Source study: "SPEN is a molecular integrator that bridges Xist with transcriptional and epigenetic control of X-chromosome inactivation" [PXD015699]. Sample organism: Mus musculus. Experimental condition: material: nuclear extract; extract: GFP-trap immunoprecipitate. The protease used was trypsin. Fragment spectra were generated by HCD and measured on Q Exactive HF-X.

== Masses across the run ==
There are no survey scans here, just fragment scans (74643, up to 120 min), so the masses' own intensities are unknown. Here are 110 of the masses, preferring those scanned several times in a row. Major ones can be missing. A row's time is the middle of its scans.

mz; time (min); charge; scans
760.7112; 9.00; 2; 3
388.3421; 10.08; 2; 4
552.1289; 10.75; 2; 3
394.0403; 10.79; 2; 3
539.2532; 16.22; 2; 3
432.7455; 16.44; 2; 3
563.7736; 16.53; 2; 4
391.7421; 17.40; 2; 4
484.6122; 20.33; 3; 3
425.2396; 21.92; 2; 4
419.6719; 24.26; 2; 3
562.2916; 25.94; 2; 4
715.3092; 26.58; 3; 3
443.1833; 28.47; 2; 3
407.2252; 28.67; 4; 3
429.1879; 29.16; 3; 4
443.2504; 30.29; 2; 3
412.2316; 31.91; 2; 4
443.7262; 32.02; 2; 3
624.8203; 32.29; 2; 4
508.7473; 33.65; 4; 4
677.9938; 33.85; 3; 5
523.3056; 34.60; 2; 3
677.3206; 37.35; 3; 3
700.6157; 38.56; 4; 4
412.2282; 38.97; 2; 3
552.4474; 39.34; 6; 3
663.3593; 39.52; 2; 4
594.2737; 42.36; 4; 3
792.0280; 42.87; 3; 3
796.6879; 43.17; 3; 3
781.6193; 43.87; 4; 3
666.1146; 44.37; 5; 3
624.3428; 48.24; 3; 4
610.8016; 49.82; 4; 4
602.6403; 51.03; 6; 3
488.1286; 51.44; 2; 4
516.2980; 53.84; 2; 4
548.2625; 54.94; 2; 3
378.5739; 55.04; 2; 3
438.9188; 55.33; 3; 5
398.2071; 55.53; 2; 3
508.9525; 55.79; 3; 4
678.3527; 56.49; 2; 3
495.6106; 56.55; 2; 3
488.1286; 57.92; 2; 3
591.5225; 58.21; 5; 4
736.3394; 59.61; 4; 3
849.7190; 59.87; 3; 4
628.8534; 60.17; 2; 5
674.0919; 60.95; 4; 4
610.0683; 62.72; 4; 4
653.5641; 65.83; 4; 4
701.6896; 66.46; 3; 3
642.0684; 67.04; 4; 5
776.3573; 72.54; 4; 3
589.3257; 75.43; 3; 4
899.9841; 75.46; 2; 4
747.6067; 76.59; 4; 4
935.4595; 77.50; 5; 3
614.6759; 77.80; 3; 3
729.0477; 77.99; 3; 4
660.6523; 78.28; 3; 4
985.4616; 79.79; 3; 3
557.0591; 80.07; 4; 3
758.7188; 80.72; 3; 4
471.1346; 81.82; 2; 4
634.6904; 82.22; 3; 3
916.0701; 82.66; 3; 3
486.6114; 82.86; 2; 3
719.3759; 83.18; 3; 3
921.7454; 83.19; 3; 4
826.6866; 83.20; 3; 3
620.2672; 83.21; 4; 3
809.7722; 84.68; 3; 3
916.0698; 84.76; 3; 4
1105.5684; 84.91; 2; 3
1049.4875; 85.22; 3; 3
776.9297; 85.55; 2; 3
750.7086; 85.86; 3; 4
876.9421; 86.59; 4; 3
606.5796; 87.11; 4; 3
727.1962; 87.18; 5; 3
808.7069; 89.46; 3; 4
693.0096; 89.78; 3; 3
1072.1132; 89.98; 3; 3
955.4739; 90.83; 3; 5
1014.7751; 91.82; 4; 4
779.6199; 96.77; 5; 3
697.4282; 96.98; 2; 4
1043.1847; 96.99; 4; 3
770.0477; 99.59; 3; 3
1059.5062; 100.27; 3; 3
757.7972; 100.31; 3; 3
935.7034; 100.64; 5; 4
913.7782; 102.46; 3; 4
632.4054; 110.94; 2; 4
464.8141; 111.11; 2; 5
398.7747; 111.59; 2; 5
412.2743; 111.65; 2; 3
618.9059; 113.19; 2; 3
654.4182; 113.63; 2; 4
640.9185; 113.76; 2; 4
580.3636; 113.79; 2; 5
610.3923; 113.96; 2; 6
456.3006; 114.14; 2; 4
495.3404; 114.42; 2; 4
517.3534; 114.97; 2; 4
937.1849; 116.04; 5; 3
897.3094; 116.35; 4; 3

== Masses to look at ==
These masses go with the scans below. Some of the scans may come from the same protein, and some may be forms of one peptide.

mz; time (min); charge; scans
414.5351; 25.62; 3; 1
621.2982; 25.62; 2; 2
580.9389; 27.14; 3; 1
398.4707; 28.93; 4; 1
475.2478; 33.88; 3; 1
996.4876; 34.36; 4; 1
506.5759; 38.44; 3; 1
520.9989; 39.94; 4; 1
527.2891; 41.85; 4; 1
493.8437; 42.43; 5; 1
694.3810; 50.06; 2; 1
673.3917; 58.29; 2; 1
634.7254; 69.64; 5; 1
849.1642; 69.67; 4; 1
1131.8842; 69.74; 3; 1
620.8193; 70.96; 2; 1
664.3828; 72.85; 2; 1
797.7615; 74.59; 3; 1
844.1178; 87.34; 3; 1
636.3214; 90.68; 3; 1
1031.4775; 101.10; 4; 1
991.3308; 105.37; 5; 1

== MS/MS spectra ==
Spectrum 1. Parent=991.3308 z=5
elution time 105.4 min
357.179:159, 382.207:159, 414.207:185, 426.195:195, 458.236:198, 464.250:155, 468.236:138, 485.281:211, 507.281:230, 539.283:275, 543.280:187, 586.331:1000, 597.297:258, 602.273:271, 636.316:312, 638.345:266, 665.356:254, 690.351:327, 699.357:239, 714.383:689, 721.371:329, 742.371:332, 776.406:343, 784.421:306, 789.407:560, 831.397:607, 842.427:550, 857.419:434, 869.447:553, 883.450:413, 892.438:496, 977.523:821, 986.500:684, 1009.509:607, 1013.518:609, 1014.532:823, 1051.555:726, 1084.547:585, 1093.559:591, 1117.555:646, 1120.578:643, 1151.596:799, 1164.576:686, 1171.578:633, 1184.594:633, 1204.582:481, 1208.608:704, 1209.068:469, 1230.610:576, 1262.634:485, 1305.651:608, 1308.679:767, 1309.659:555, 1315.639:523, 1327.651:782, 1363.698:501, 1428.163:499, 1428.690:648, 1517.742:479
Proposed peptides: none found

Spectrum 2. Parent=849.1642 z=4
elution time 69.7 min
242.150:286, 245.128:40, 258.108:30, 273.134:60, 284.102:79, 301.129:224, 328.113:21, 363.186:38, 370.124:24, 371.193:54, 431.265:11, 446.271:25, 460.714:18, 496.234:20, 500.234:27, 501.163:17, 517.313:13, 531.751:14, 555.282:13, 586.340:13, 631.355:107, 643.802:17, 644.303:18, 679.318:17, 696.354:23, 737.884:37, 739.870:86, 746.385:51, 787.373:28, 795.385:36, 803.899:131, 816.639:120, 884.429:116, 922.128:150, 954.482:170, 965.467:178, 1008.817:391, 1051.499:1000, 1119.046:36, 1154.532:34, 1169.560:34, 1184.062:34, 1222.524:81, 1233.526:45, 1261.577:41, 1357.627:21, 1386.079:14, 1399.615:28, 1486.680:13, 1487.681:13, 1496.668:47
Proposed peptides:
- LQEEMLQREEAESTLQSFRQDVDNASLAR: high, 99%
Labelled peaks: 242.150 = b_2; 258.108 = int(QE); 371.193 = b_3; 446.271 = y_4; 500.234 = b_4; 517.313 = y_5; 631.355 = y_6; 643.802 = b_10^2; 644.303 = b_10^2 isotope; 679.318 = b_11^2; 696.354 = y_12^2; 739.870 = y_13^2; 746.385 = y_7; 787.373 = b_13^2; 795.385 = y_14-NH3^2; 803.899 = y_14^2; 954.482 = y_17^2; 965.467 = y_25^3; 1051.499 = y_27^3; 1119.046 = y_20^2; 1357.627 = b_11; 1486.680 = b_12; 1487.681 = b_12 isotope

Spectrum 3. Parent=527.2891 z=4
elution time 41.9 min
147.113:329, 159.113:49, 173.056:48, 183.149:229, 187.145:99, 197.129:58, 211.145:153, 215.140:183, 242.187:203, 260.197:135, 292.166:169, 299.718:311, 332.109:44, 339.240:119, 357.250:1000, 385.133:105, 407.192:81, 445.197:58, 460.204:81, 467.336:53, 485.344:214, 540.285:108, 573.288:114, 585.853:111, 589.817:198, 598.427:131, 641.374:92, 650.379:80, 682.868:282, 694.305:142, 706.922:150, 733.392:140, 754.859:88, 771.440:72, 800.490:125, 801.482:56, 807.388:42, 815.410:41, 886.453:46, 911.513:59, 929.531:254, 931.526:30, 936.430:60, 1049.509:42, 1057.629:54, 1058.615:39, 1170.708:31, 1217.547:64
Proposed peptides:
- YKDGTELELKESDIKPLK: high, 99%
Labelled peaks: 147.113 = y_1; 173.056 = int(DG); 183.149 = int(PL-CO); 211.145 = int(PL); 242.187 = y_2-H2O; 260.197 = y_2; 292.166 = b_2; 299.718 = y_5^2; 332.109 = int(ESD); 339.240 = y_3-H2O; 357.250 = y_3; 407.192 = b_3; 460.204 = b_8-NH3^2; 467.336 = y_4-H2O; 485.344 = y_4; 585.853 = y_10^2; 598.427 = y_5; 641.374 = y_11-H2O^2; 650.379 = y_11^2; 694.305 = b_6; 706.922 = y_12^2; 754.859 = b_13^2; 771.440 = y_13^2; 800.490 = y_7; 807.388 = b_7; 911.513 = y_8-H2O; 929.531 = y_8; 936.430 = b_8; 1049.509 = b_9; 1057.629 = y_9; 1170.708 = y_10

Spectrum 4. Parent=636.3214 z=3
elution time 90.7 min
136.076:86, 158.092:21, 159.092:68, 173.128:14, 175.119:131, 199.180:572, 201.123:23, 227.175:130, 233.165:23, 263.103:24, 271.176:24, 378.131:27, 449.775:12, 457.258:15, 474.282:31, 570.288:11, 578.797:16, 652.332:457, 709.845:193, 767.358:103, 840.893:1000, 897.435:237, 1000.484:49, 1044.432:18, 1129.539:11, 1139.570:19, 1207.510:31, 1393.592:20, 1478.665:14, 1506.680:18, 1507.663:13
Proposed peptides:
- IIFDDFREAYYWLR: high, 99%
Labelled peaks: 136.076 = Y immonium; 158.092 = y_1-NH3; 159.092 = W immonium; 175.119 = y_1; 199.180 = a_2; 227.175 = b_2; 263.103 = int(FD); 271.176 = y_2-NH3; 378.131 = int(FDD); 457.258 = y_3-NH3; 474.282 = y_3; 570.288 = y_8-NH3^2; 578.797 = y_8^2; 652.332 = y_9^2; 709.845 = y_10^2; 767.358 = y_11^2; 840.893 = y_12^2; 897.435 = y_13^2; 1000.484 = y_7; 1139.570 = y_8-NH3

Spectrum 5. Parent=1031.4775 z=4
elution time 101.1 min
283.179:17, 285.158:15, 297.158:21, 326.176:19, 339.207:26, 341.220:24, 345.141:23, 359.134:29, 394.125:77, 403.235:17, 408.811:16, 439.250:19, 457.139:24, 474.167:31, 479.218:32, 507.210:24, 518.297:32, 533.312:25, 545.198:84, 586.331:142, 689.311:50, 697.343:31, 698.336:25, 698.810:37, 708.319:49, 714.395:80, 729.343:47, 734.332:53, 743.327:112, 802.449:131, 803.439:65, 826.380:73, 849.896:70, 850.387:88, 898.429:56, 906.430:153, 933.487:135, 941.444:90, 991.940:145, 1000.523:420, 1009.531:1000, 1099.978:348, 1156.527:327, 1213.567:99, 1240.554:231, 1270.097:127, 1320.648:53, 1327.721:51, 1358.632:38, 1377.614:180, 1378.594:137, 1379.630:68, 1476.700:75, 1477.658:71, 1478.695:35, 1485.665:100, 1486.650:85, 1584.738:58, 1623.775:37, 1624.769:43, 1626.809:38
Proposed peptides:
- WGDDAPKEEIDTGAVNLIESGACGAFVHGLEDEMYEVR: fairly high, 90%
Labelled peaks: 285.158 = int(AVN); 341.220 = int(NLI); 345.141 = int(DTGA); 359.134 = b_3; 403.235 = y_3; 474.167 = b_4; 545.198 = b_5; 689.311 = y_11^2; 697.343 = y_5; 698.810 = b_13-H2O^2; 734.332 = b_14-H2O^2; 743.327 = b_14^2; 826.380 = y_6; 849.896 = b_16^2; 906.430 = b_17^2; 991.940 = y_18^2; 1099.978 = y_20^2; 1156.527 = y_21^2; 1240.554 = y_10; 1270.097 = y_23^2; 1377.614 = y_11; 1476.700 = y_12; 1485.665 = b_14; 1584.738 = b_15; 1623.775 = y_13; 1624.769 = y_13 isotope

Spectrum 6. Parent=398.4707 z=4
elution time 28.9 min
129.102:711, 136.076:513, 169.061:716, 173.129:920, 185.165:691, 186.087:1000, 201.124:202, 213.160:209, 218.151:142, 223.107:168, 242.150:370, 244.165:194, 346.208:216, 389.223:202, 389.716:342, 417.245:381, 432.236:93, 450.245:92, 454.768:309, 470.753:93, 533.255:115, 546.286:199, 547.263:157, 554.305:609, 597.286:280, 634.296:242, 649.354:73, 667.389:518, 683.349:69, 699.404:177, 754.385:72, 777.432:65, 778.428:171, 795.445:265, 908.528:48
Proposed peptides:
- IVSLLSSHAHPSSQK: fairly high, 90%
Labelled peaks: 129.102 = y_1-H2O; 185.165 = a_2; 213.160 = b_2; 454.768 = b_9^2; 533.255 = y_10^2; 546.286 = y_5; 683.349 = y_6; 754.385 = y_7; 908.528 = b_9

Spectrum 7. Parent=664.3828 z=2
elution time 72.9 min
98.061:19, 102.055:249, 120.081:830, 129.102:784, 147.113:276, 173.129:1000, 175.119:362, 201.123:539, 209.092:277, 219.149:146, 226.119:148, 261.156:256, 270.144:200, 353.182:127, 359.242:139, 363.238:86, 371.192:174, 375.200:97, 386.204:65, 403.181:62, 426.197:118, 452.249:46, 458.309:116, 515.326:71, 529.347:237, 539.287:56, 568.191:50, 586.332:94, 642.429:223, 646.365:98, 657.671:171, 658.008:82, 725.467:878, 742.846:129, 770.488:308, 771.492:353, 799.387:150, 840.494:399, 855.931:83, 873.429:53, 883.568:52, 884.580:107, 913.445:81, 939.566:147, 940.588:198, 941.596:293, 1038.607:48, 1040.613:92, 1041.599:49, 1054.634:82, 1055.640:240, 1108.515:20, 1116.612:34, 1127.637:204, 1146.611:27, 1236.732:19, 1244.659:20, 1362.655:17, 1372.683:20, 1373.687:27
Proposed peptides:
- SLSTVDPINILR: high, 99%
Labelled peaks: 173.129 = a_2; 175.119 = y_1; 201.123 = b_2; 270.144 = b_3-H2O; 363.238 = y_6^2; 371.192 = b_4-H2O; 403.181 = int(STVD); 515.326 = y_4; 725.467 = y_6; 840.494 = y_7; 939.566 = y_8; 1040.613 = y_9; 1127.637 = y_10
Likely also present: TGLNGLQLAVLAR, 2+, precursor 663.40. Ions: 359.242 = y_3; 386.204 = b_4; 458.309 = y_4; 529.347 = y_5; 642.429 = y_6; 770.488 = y_7; 883.568 = y_8; 940.588 = y_9; 1054.634 = y_10

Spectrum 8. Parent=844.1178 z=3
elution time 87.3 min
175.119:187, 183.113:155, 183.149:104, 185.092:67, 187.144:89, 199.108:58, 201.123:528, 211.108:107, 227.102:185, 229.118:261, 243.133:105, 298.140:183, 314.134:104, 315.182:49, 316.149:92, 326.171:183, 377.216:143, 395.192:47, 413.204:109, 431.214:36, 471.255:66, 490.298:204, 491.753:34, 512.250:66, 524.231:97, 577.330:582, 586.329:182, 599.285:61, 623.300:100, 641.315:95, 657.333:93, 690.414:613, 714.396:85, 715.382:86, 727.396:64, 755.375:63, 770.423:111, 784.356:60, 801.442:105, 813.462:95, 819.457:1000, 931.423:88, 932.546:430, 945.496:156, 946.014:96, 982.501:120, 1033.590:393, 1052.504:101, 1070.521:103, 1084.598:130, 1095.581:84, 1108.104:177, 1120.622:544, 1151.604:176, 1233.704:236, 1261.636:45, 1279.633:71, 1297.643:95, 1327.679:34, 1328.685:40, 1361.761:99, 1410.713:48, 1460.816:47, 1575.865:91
Proposed peptides:
- EVSPEVWKDVQLSTIELSITTR: high, 99%
Labelled peaks: 175.119 = y_1; 185.092 = int(SP); 199.108 = int(PE-CO); 201.123 = a_2; 211.108 = b_2-H2O; 227.102 = int(PE); 229.118 = b_2; 243.133 = int(IE); 298.140 = b_3-H2O; 314.134 = int(SPE); 315.182 = int(WK); 316.149 = b_3; 326.171 = int(PEV); 377.216 = y_3; 395.192 = b_4-H2O; 413.204 = b_4; 431.214 = int(STIE); 471.255 = int(KDVQ); 490.298 = y_4; 512.250 = int(PEVW); 524.231 = b_5-H2O; 577.330 = y_5; 623.300 = b_6-H2O; 641.315 = b_6; 690.414 = y_6; 755.375 = int(PEVWKD); 801.442 = y_7-H2O; 819.457 = y_7; 932.546 = y_8; 1033.590 = y_9; 1052.504 = b_9-H2O; 1070.521 = b_9; 1108.104 = y_19^2; 1120.622 = y_10; 1233.704 = y_11; 1279.633 = b_11-H2O; 1297.643 = b_11; 1361.761 = y_12; 1575.865 = y_14

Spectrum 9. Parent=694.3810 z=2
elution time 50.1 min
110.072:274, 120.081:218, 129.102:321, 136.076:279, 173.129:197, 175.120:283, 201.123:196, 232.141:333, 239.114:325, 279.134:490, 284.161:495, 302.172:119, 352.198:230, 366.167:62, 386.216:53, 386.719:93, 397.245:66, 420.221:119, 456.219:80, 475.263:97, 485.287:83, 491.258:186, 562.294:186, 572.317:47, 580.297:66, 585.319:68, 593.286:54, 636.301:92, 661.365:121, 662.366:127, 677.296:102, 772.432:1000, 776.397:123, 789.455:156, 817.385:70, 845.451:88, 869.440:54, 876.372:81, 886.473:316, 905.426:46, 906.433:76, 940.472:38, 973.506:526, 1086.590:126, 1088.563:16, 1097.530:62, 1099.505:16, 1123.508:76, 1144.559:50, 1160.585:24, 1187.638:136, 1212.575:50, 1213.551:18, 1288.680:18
Proposed peptides:
- VTTLSNPLAASASR: high, 99%
Labelled peaks: 173.129 = a_2; 175.120 = y_1; 201.123 = b_2; 284.161 = b_3-H2O; 302.172 = b_3; 386.719 = y_8^2; 397.245 = b_4-H2O; 420.221 = y_4; 491.258 = y_5; 562.294 = y_6; 585.319 = y_12-H2O^2; 772.432 = y_8; 869.440 = y_9-NH3; 886.473 = y_9; 973.506 = y_10; 1086.590 = y_11; 1187.638 = y_12; 1288.680 = y_13

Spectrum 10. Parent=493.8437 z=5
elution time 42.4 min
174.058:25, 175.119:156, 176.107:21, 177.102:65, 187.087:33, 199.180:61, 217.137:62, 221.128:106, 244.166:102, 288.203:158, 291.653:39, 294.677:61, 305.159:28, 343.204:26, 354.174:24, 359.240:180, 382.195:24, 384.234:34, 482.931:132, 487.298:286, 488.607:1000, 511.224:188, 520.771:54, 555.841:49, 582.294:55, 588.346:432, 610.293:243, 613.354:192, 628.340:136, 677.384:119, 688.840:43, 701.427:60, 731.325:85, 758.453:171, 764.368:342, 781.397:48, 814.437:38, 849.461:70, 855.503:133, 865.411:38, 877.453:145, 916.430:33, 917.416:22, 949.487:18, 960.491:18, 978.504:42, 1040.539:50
Proposed peptides:
- SAFTMHVEAGHSAVPEEGPKDLR: low, 60%
- another sequence or form: low, 40%
Labelled peaks: 175.119 = y_1; 288.203 = y_2; 343.204 = y_6^2; 520.771 = y_9^2; 764.368 = b_22^3; 814.437 = y_7; 1040.539 = y_9

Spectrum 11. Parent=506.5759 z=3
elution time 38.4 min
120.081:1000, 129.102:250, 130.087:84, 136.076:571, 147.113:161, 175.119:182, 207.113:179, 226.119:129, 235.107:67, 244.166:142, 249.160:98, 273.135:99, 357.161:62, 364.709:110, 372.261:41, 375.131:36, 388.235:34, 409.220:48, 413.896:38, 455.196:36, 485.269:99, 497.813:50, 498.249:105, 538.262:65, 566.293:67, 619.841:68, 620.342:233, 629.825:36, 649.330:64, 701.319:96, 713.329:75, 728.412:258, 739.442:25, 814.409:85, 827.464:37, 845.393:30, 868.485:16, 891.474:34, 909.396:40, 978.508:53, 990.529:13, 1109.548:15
Proposed peptides:
- FSSSMSYPQMKPK: high, 99%
Labelled peaks: 120.081 = F immonium; 129.102 = y_1-H2O; 130.087 = y_1-NH3; 136.076 = Y immonium; 147.113 = y_1; 207.113 = a_2; 226.119 = int(PQ); 235.107 = b_2; 244.166 = y_2; 357.161 = int(PQM); 364.709 = y_6^2; 372.261 = y_3; 728.412 = y_6; 891.474 = y_7; 978.508 = y_8; 1109.548 = y_9

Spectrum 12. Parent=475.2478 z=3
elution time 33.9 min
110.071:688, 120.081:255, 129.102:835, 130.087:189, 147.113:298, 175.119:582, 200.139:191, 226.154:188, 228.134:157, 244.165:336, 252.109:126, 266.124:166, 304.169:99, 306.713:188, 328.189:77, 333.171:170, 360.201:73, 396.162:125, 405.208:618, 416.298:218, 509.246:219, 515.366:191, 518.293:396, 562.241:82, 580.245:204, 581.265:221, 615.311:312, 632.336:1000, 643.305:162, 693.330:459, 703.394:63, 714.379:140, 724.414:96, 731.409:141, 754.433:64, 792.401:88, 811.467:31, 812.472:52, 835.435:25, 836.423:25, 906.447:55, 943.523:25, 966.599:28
Proposed peptides:
- SPHNSGLVNLTER: high, 99%
Labelled peaks: 110.071 = H immonium; 175.119 = y_1; 200.139 = int(NL-CO); 228.134 = int(NL); 252.109 = int(HN); 396.162 = int(HNSG); 405.208 = y_3; 518.293 = y_4; 562.241 = b_6-H2O; 580.245 = b_6; 615.311 = y_5-NH3; 632.336 = y_5; 693.330 = b_7; 714.379 = y_6-NH3; 731.409 = y_6; 792.401 = b_8; 906.447 = b_9

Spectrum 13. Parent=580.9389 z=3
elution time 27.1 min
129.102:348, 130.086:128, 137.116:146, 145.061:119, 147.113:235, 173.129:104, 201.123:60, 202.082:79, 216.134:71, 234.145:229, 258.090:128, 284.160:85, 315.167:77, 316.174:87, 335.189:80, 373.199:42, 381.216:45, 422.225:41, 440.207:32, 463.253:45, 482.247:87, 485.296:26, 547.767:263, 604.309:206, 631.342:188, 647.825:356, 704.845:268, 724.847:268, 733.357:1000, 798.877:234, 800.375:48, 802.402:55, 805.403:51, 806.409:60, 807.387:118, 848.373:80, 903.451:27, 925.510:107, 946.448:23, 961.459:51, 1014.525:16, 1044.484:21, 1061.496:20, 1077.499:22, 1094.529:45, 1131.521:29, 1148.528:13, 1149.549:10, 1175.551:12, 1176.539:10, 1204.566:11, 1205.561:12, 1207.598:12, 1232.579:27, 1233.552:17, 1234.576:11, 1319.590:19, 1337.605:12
Proposed peptides:
- GSMGNSIMRPNSSSTSK: high, 99%
Labelled peaks: 129.102 = y_1-H2O; 130.086 = y_1-NH3; 145.061 = b_2; 147.113 = y_1; 173.129 = int(SI-CO); 201.123 = int(SI); 202.082 = int(NS); 216.134 = y_2-H2O; 234.145 = y_2; 258.090 = b_3-H2O; 315.167 = int(NSI); 335.189 = y_3; 422.225 = y_4; 482.247 = y_9^2; 547.767 = y_10^2; 604.309 = y_11^2; 647.825 = y_12^2; 704.845 = y_13^2; 724.847 = y_14-NH3^2; 733.357 = y_14^2; 798.877 = y_15^2; 807.387 = y_8; 1077.499 = y_10-NH3; 1094.529 = y_10; 1319.590 = b_13

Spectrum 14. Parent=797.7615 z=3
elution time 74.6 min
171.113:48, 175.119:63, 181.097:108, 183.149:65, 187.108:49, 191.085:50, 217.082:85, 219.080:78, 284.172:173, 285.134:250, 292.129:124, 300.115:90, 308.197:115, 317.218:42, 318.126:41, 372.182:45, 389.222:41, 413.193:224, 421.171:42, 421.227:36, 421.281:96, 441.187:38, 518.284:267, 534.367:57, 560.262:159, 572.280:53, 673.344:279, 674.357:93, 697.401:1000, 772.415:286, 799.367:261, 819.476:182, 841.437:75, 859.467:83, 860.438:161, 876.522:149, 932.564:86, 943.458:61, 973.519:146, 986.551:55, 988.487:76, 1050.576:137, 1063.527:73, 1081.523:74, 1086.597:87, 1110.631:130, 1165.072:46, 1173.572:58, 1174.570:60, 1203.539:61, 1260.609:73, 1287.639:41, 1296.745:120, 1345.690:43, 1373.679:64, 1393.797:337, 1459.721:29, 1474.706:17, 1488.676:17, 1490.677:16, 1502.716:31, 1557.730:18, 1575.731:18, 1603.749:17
Proposed peptides:
- YQEVVRPDVSSQAIFQNLGIK: fairly high, 90%
Labelled peaks: 292.129 = b_2; 317.218 = y_3; 421.171 = b_3; 819.476 = y_7; 860.438 = b_15^2; 932.564 = y_8; 986.551 = y_9-NH3; 1050.576 = y_19^2; 1173.572 = b_10; 1174.570 = b_10 isotope; 1260.609 = b_11; 1459.721 = b_13
Likely also present: FHQFLVSETESGNISRQEAVSMIPPLLLNVEPHHK, 5+, precursor 797.61. Ions: 284.172 = y_2; 285.134 = b_2; 413.193 = b_3; 421.227 = y_3; 518.284 = y_4; 560.262 = b_4; 673.344 = b_5; 772.415 = b_6; 973.519 = y_8; 988.487 = b_8; 1296.745 = y_11; 1393.797 = y_12

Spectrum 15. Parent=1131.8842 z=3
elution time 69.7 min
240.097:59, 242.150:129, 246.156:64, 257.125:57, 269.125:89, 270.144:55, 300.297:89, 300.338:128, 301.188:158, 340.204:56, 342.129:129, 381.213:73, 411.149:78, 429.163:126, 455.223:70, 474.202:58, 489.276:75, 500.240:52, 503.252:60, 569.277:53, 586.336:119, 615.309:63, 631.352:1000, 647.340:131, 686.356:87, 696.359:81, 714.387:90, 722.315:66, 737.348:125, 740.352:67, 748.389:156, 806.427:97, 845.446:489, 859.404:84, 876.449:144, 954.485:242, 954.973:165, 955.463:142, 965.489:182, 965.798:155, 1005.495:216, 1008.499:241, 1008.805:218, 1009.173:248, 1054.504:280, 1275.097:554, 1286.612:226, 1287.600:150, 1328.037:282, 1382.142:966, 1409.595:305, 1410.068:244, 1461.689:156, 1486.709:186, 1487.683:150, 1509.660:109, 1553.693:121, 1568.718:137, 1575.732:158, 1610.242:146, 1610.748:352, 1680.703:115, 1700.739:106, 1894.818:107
Same neutral mass as scan 2, at another charge and at about the same time. The peaks in common include that scan's b_2, b_4, b_12, y_6, y_12^2 and y_17^2.
Proposed peptides:
- LQEEMLQREEAESTLQSFRQDVDNASLAR: fairly high, 90%
Labelled peaks: 242.150 = b_2; 246.156 = y_2; 500.240 = b_4; 631.352 = y_6; 696.359 = y_12^2; 845.446 = y_8; 954.485 = y_17^2; 1054.504 = y_19^2; 1275.097 = b_21^2; 1286.612 = b_10; 1382.142 = b_23^2; 1461.689 = y_13-NH3; 1486.709 = b_12; 1610.242 = b_28^2; 1610.748 = b_28^2 isotope

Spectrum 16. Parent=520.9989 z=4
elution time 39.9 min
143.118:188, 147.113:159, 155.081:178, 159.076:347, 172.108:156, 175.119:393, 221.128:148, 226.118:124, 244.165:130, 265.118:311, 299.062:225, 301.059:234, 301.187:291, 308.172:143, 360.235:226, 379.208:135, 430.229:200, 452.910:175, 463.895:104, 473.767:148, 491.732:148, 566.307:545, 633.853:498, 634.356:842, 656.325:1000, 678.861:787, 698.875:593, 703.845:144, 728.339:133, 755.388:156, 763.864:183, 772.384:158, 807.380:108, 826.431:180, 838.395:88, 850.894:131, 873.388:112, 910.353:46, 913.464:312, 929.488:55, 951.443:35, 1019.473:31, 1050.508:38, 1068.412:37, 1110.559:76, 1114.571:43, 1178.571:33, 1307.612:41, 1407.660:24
Proposed peptides:
- SAFTMHVEAGHSAVPEEGPK: high, 99%
Labelled peaks: 147.113 = y_1; 159.076 = b_2; 244.165 = y_2; 301.187 = y_3; 430.229 = y_4; 656.325 = y_6; 703.845 = y_14^2; 755.388 = y_7; 763.864 = y_15-NH3^2; 772.384 = y_15^2; 826.431 = y_8; 913.464 = y_9; 1050.508 = y_10; 1178.571 = y_12; 1307.612 = y_13; 1407.660 = b_14-H2O

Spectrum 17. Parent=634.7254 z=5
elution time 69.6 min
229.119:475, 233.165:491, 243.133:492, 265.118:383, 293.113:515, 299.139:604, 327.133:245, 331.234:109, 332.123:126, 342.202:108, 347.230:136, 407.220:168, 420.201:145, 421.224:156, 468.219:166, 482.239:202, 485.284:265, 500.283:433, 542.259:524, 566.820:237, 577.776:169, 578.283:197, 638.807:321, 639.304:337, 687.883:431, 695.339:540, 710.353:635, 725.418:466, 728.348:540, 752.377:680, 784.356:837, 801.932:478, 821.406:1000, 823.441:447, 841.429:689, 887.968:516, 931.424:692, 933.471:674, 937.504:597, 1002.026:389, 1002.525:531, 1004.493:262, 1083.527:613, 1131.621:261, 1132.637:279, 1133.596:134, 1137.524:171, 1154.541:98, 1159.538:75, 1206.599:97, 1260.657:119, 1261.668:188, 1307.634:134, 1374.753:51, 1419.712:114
Proposed peptides:
- GRWPGSSLYYEVEILSHDNKSQLYTVK: fairly high, 90%
Labelled peaks: 342.202 = int(VEI); 347.230 = y_3; 421.224 = b_8^2; 710.353 = y_12^2; 728.348 = b_7; 823.441 = y_14^2; 841.429 = b_8; 887.968 = y_15^2; 937.504 = y_16^2; 1002.026 = y_17^2; 1002.525 = y_17^2 isotope; 1004.493 = b_9; 1419.712 = y_12

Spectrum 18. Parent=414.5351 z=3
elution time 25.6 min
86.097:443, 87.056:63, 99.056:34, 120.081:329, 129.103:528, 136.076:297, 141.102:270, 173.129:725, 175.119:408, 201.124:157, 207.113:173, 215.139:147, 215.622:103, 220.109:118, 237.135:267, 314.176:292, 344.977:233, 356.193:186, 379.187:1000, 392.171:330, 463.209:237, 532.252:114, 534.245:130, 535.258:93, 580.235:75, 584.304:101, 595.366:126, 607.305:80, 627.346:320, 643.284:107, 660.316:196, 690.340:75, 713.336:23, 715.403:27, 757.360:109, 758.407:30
Proposed peptides:
- VHPAMATAAGGCR: high, 99%
Labelled peaks: 175.119 = y_1; 237.135 = b_2; 392.171 = y_4; 463.209 = y_5; 534.245 = y_6; 607.305 = b_6; 690.340 = b_7-H2O

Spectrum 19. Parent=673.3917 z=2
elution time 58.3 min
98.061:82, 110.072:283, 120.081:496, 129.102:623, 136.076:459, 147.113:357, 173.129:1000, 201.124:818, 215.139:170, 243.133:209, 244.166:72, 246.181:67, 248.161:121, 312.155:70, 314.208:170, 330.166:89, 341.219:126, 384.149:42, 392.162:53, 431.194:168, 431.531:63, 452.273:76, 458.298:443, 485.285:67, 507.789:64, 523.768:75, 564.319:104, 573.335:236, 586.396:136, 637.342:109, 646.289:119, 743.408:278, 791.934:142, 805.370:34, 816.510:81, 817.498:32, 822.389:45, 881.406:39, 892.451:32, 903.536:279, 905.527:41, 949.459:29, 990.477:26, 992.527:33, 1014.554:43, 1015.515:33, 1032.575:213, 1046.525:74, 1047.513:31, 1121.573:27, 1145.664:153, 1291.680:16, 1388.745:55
Proposed peptides:
- SILESMVKPLTK: high, 99%
Labelled peaks: 129.102 = y_1-H2O; 147.113 = y_1; 173.129 = a_2; 201.124 = b_2; 215.139 = int(LT); 243.133 = int(LE); 248.161 = y_2; 312.155 = int(LES-H2O); 314.208 = b_3; 330.166 = int(LES); 452.273 = y_8^2; 458.298 = y_4; 507.789 = y_9-H2O^2; 573.335 = y_10^2; 586.396 = y_5; 816.510 = y_7; 903.536 = y_8; 1032.575 = y_9; 1145.664 = y_10

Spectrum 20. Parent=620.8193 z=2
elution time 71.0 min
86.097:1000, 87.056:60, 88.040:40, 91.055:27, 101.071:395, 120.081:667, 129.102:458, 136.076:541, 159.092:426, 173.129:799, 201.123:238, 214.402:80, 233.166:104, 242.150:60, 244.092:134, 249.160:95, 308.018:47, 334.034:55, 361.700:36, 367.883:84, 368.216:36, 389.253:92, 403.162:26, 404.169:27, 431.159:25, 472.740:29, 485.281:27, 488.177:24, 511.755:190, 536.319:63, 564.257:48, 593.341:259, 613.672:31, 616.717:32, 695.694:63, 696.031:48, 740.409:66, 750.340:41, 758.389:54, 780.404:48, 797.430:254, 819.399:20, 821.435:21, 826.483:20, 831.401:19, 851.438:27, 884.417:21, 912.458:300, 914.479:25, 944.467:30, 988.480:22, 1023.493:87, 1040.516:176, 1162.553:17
Proposed peptides:
- SLQDGFGFTLR: high, 99%
Labelled peaks: 86.097 = L/I immonium; 88.040 = D immonium; 101.071 = Q immonium; 120.081 = F immonium; 173.129 = a_2; 201.123 = b_2; 242.150 = int(LQ); 244.092 = int(QD); 361.700 = y_6-H2O^2; 389.253 = y_3; 511.755 = y_9-H2O^2; 536.319 = y_4; 593.341 = y_5; 740.409 = y_6; 780.404 = y_7-NH3; 797.430 = y_7; 912.458 = y_8; 1023.493 = y_9-NH3; 1040.516 = y_9

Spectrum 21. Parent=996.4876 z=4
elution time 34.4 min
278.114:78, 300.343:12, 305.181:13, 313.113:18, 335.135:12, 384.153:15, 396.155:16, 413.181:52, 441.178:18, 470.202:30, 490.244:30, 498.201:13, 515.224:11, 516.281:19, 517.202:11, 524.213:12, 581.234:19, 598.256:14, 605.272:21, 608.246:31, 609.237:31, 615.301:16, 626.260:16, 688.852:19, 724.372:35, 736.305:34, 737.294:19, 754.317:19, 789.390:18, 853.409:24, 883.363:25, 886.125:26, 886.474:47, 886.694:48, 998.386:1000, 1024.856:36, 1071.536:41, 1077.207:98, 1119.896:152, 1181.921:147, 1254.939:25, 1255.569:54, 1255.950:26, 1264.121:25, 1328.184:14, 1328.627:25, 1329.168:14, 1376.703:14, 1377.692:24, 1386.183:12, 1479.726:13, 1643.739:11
Proposed peptides:
- GYGYGQGAGTLSTDKGESLGIKHEEAPGHRPTTNPNASK: fairly high, 90%
Labelled peaks: 278.114 = b_3; 305.181 = y_3; 384.153 = int(YGY); 413.181 = a_4; 441.178 = b_4; 470.202 = a_5; 498.201 = b_5; 516.281 = y_5; 608.246 = b_6-H2O; 609.237 = b_6-NH3; 626.260 = b_6; 688.852 = y_13^2; 724.372 = y_14^2; 736.305 = b_8-H2O; 737.294 = b_8-NH3; 754.317 = b_8; 853.409 = y_16^2; 1077.207 = y_31^3; 1119.896 = y_33^3; 1254.939 = y_37^3; 1264.121 = y_24^2; 1328.184 = y_25^2; 1376.703 = y_13; 1479.726 = y_28^2

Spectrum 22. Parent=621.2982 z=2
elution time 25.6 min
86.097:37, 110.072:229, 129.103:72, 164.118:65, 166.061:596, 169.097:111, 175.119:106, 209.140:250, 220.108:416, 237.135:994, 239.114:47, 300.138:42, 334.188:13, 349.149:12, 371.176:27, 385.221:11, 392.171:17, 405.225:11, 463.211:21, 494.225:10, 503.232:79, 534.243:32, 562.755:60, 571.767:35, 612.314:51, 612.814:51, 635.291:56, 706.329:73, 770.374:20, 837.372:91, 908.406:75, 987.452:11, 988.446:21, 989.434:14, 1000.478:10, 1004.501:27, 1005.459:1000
Same neutral mass as scan 18, in a different charge state and at about the same time. Recurring here: that scan's b_2, y_1, y_4, y_5 and y_6.
Proposed peptides:
- VHPAMATAAGGCR: high, 99%
Labelled peaks: 110.072 = H immonium; 169.097 = int(PA); 175.119 = y_1; 209.140 = a_2; 237.135 = b_2; 300.138 = int(PAM); 334.188 = b_3; 371.176 = int(PAMA); 392.171 = y_4; 405.225 = b_4; 463.211 = y_5; 494.225 = y_11-H2O^2; 503.232 = y_11^2; 534.243 = y_6; 562.755 = y_12-H2O^2; 571.767 = y_12^2; 635.291 = y_7; 706.329 = y_8; 837.372 = y_9; 908.406 = y_10; 987.452 = y_11-H2O; 1005.459 = y_11

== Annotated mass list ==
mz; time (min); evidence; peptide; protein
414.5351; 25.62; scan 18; VHPAMATAAGGCR; Sf1
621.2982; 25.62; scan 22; VHPAMATAAGGCR; Sf1
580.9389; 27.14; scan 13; GSMGNSIMRPNSSSTSK; Znf462
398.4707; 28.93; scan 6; IVSLLSSHAHPSSQK; Znf462
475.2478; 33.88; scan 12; SPHNSGLVNLTER; Znf462
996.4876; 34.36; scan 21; GYGYGQGAGTLSTDKGESLGIKHEEAPGHRPTTNPNASK; Csrp1
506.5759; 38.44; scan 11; FSSSMSYPQMKPK; Znf462
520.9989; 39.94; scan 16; SAFTMHVEAGHSAVPEEGPK; Znf462
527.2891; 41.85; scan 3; YKDGTELELKESDIKPLK; Lbr
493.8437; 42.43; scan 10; SAFTMHVEAGHSAVPEEGPKDLR (uncertain); Znf462, if the peptide is right
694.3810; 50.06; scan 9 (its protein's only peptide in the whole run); VTTLSNPLAASASR; Sbf1 (rests on one peptide)
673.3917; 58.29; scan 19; SILESMVKPLTK; Znf462
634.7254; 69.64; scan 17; GRWPGSSLYYEVEILSHDNKSQLYTVK; Lbr
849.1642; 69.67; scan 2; LQEEMLQREEAESTLQSFRQDVDNASLAR; Vim
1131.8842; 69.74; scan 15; LQEEMLQREEAESTLQSFRQDVDNASLAR; Vim
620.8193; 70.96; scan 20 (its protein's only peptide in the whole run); SLQDGFGFTLR; Arhgap23 (rests on one peptide)
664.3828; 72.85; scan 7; SLSTVDPINILR; Tfb2m
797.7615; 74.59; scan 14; YQEVVRPDVSSQAIFQNLGIK; Tfb2m
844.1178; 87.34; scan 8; EVSPEVWKDVQLSTIELSITTR; Agk
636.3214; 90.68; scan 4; IIFDDFREAYYWLR; Stt3a
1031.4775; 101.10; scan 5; WGDDAPKEEIDTGAVNLIESGACGAFVHGLEDEMYEVR; Ints4
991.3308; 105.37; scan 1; unknown; -

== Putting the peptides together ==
- Scans 3 and 17: 2 peptides of Delta(14)-sterol reductase LBR (Lbr, Q3U9G9). These scans cover residues 14-58 of its 626 residues.
- Scans 6, 11, 12, 13, 16 and 19: 6 peptides of Zinc finger protein 462 (Znf462, B1AWL2). These scans cover residues 227-238, 321-363, 2106-2120 and 2222-2241 of its 2495 residues. Scan 10 may belong here too.
- Scans 7 and 14: 2 peptides of Dimethyladenosine transferase 2, mitochondrial (Tfb2m, Q3TL26). These scans cover residues 157-177 and 339-350 of its 396 residues.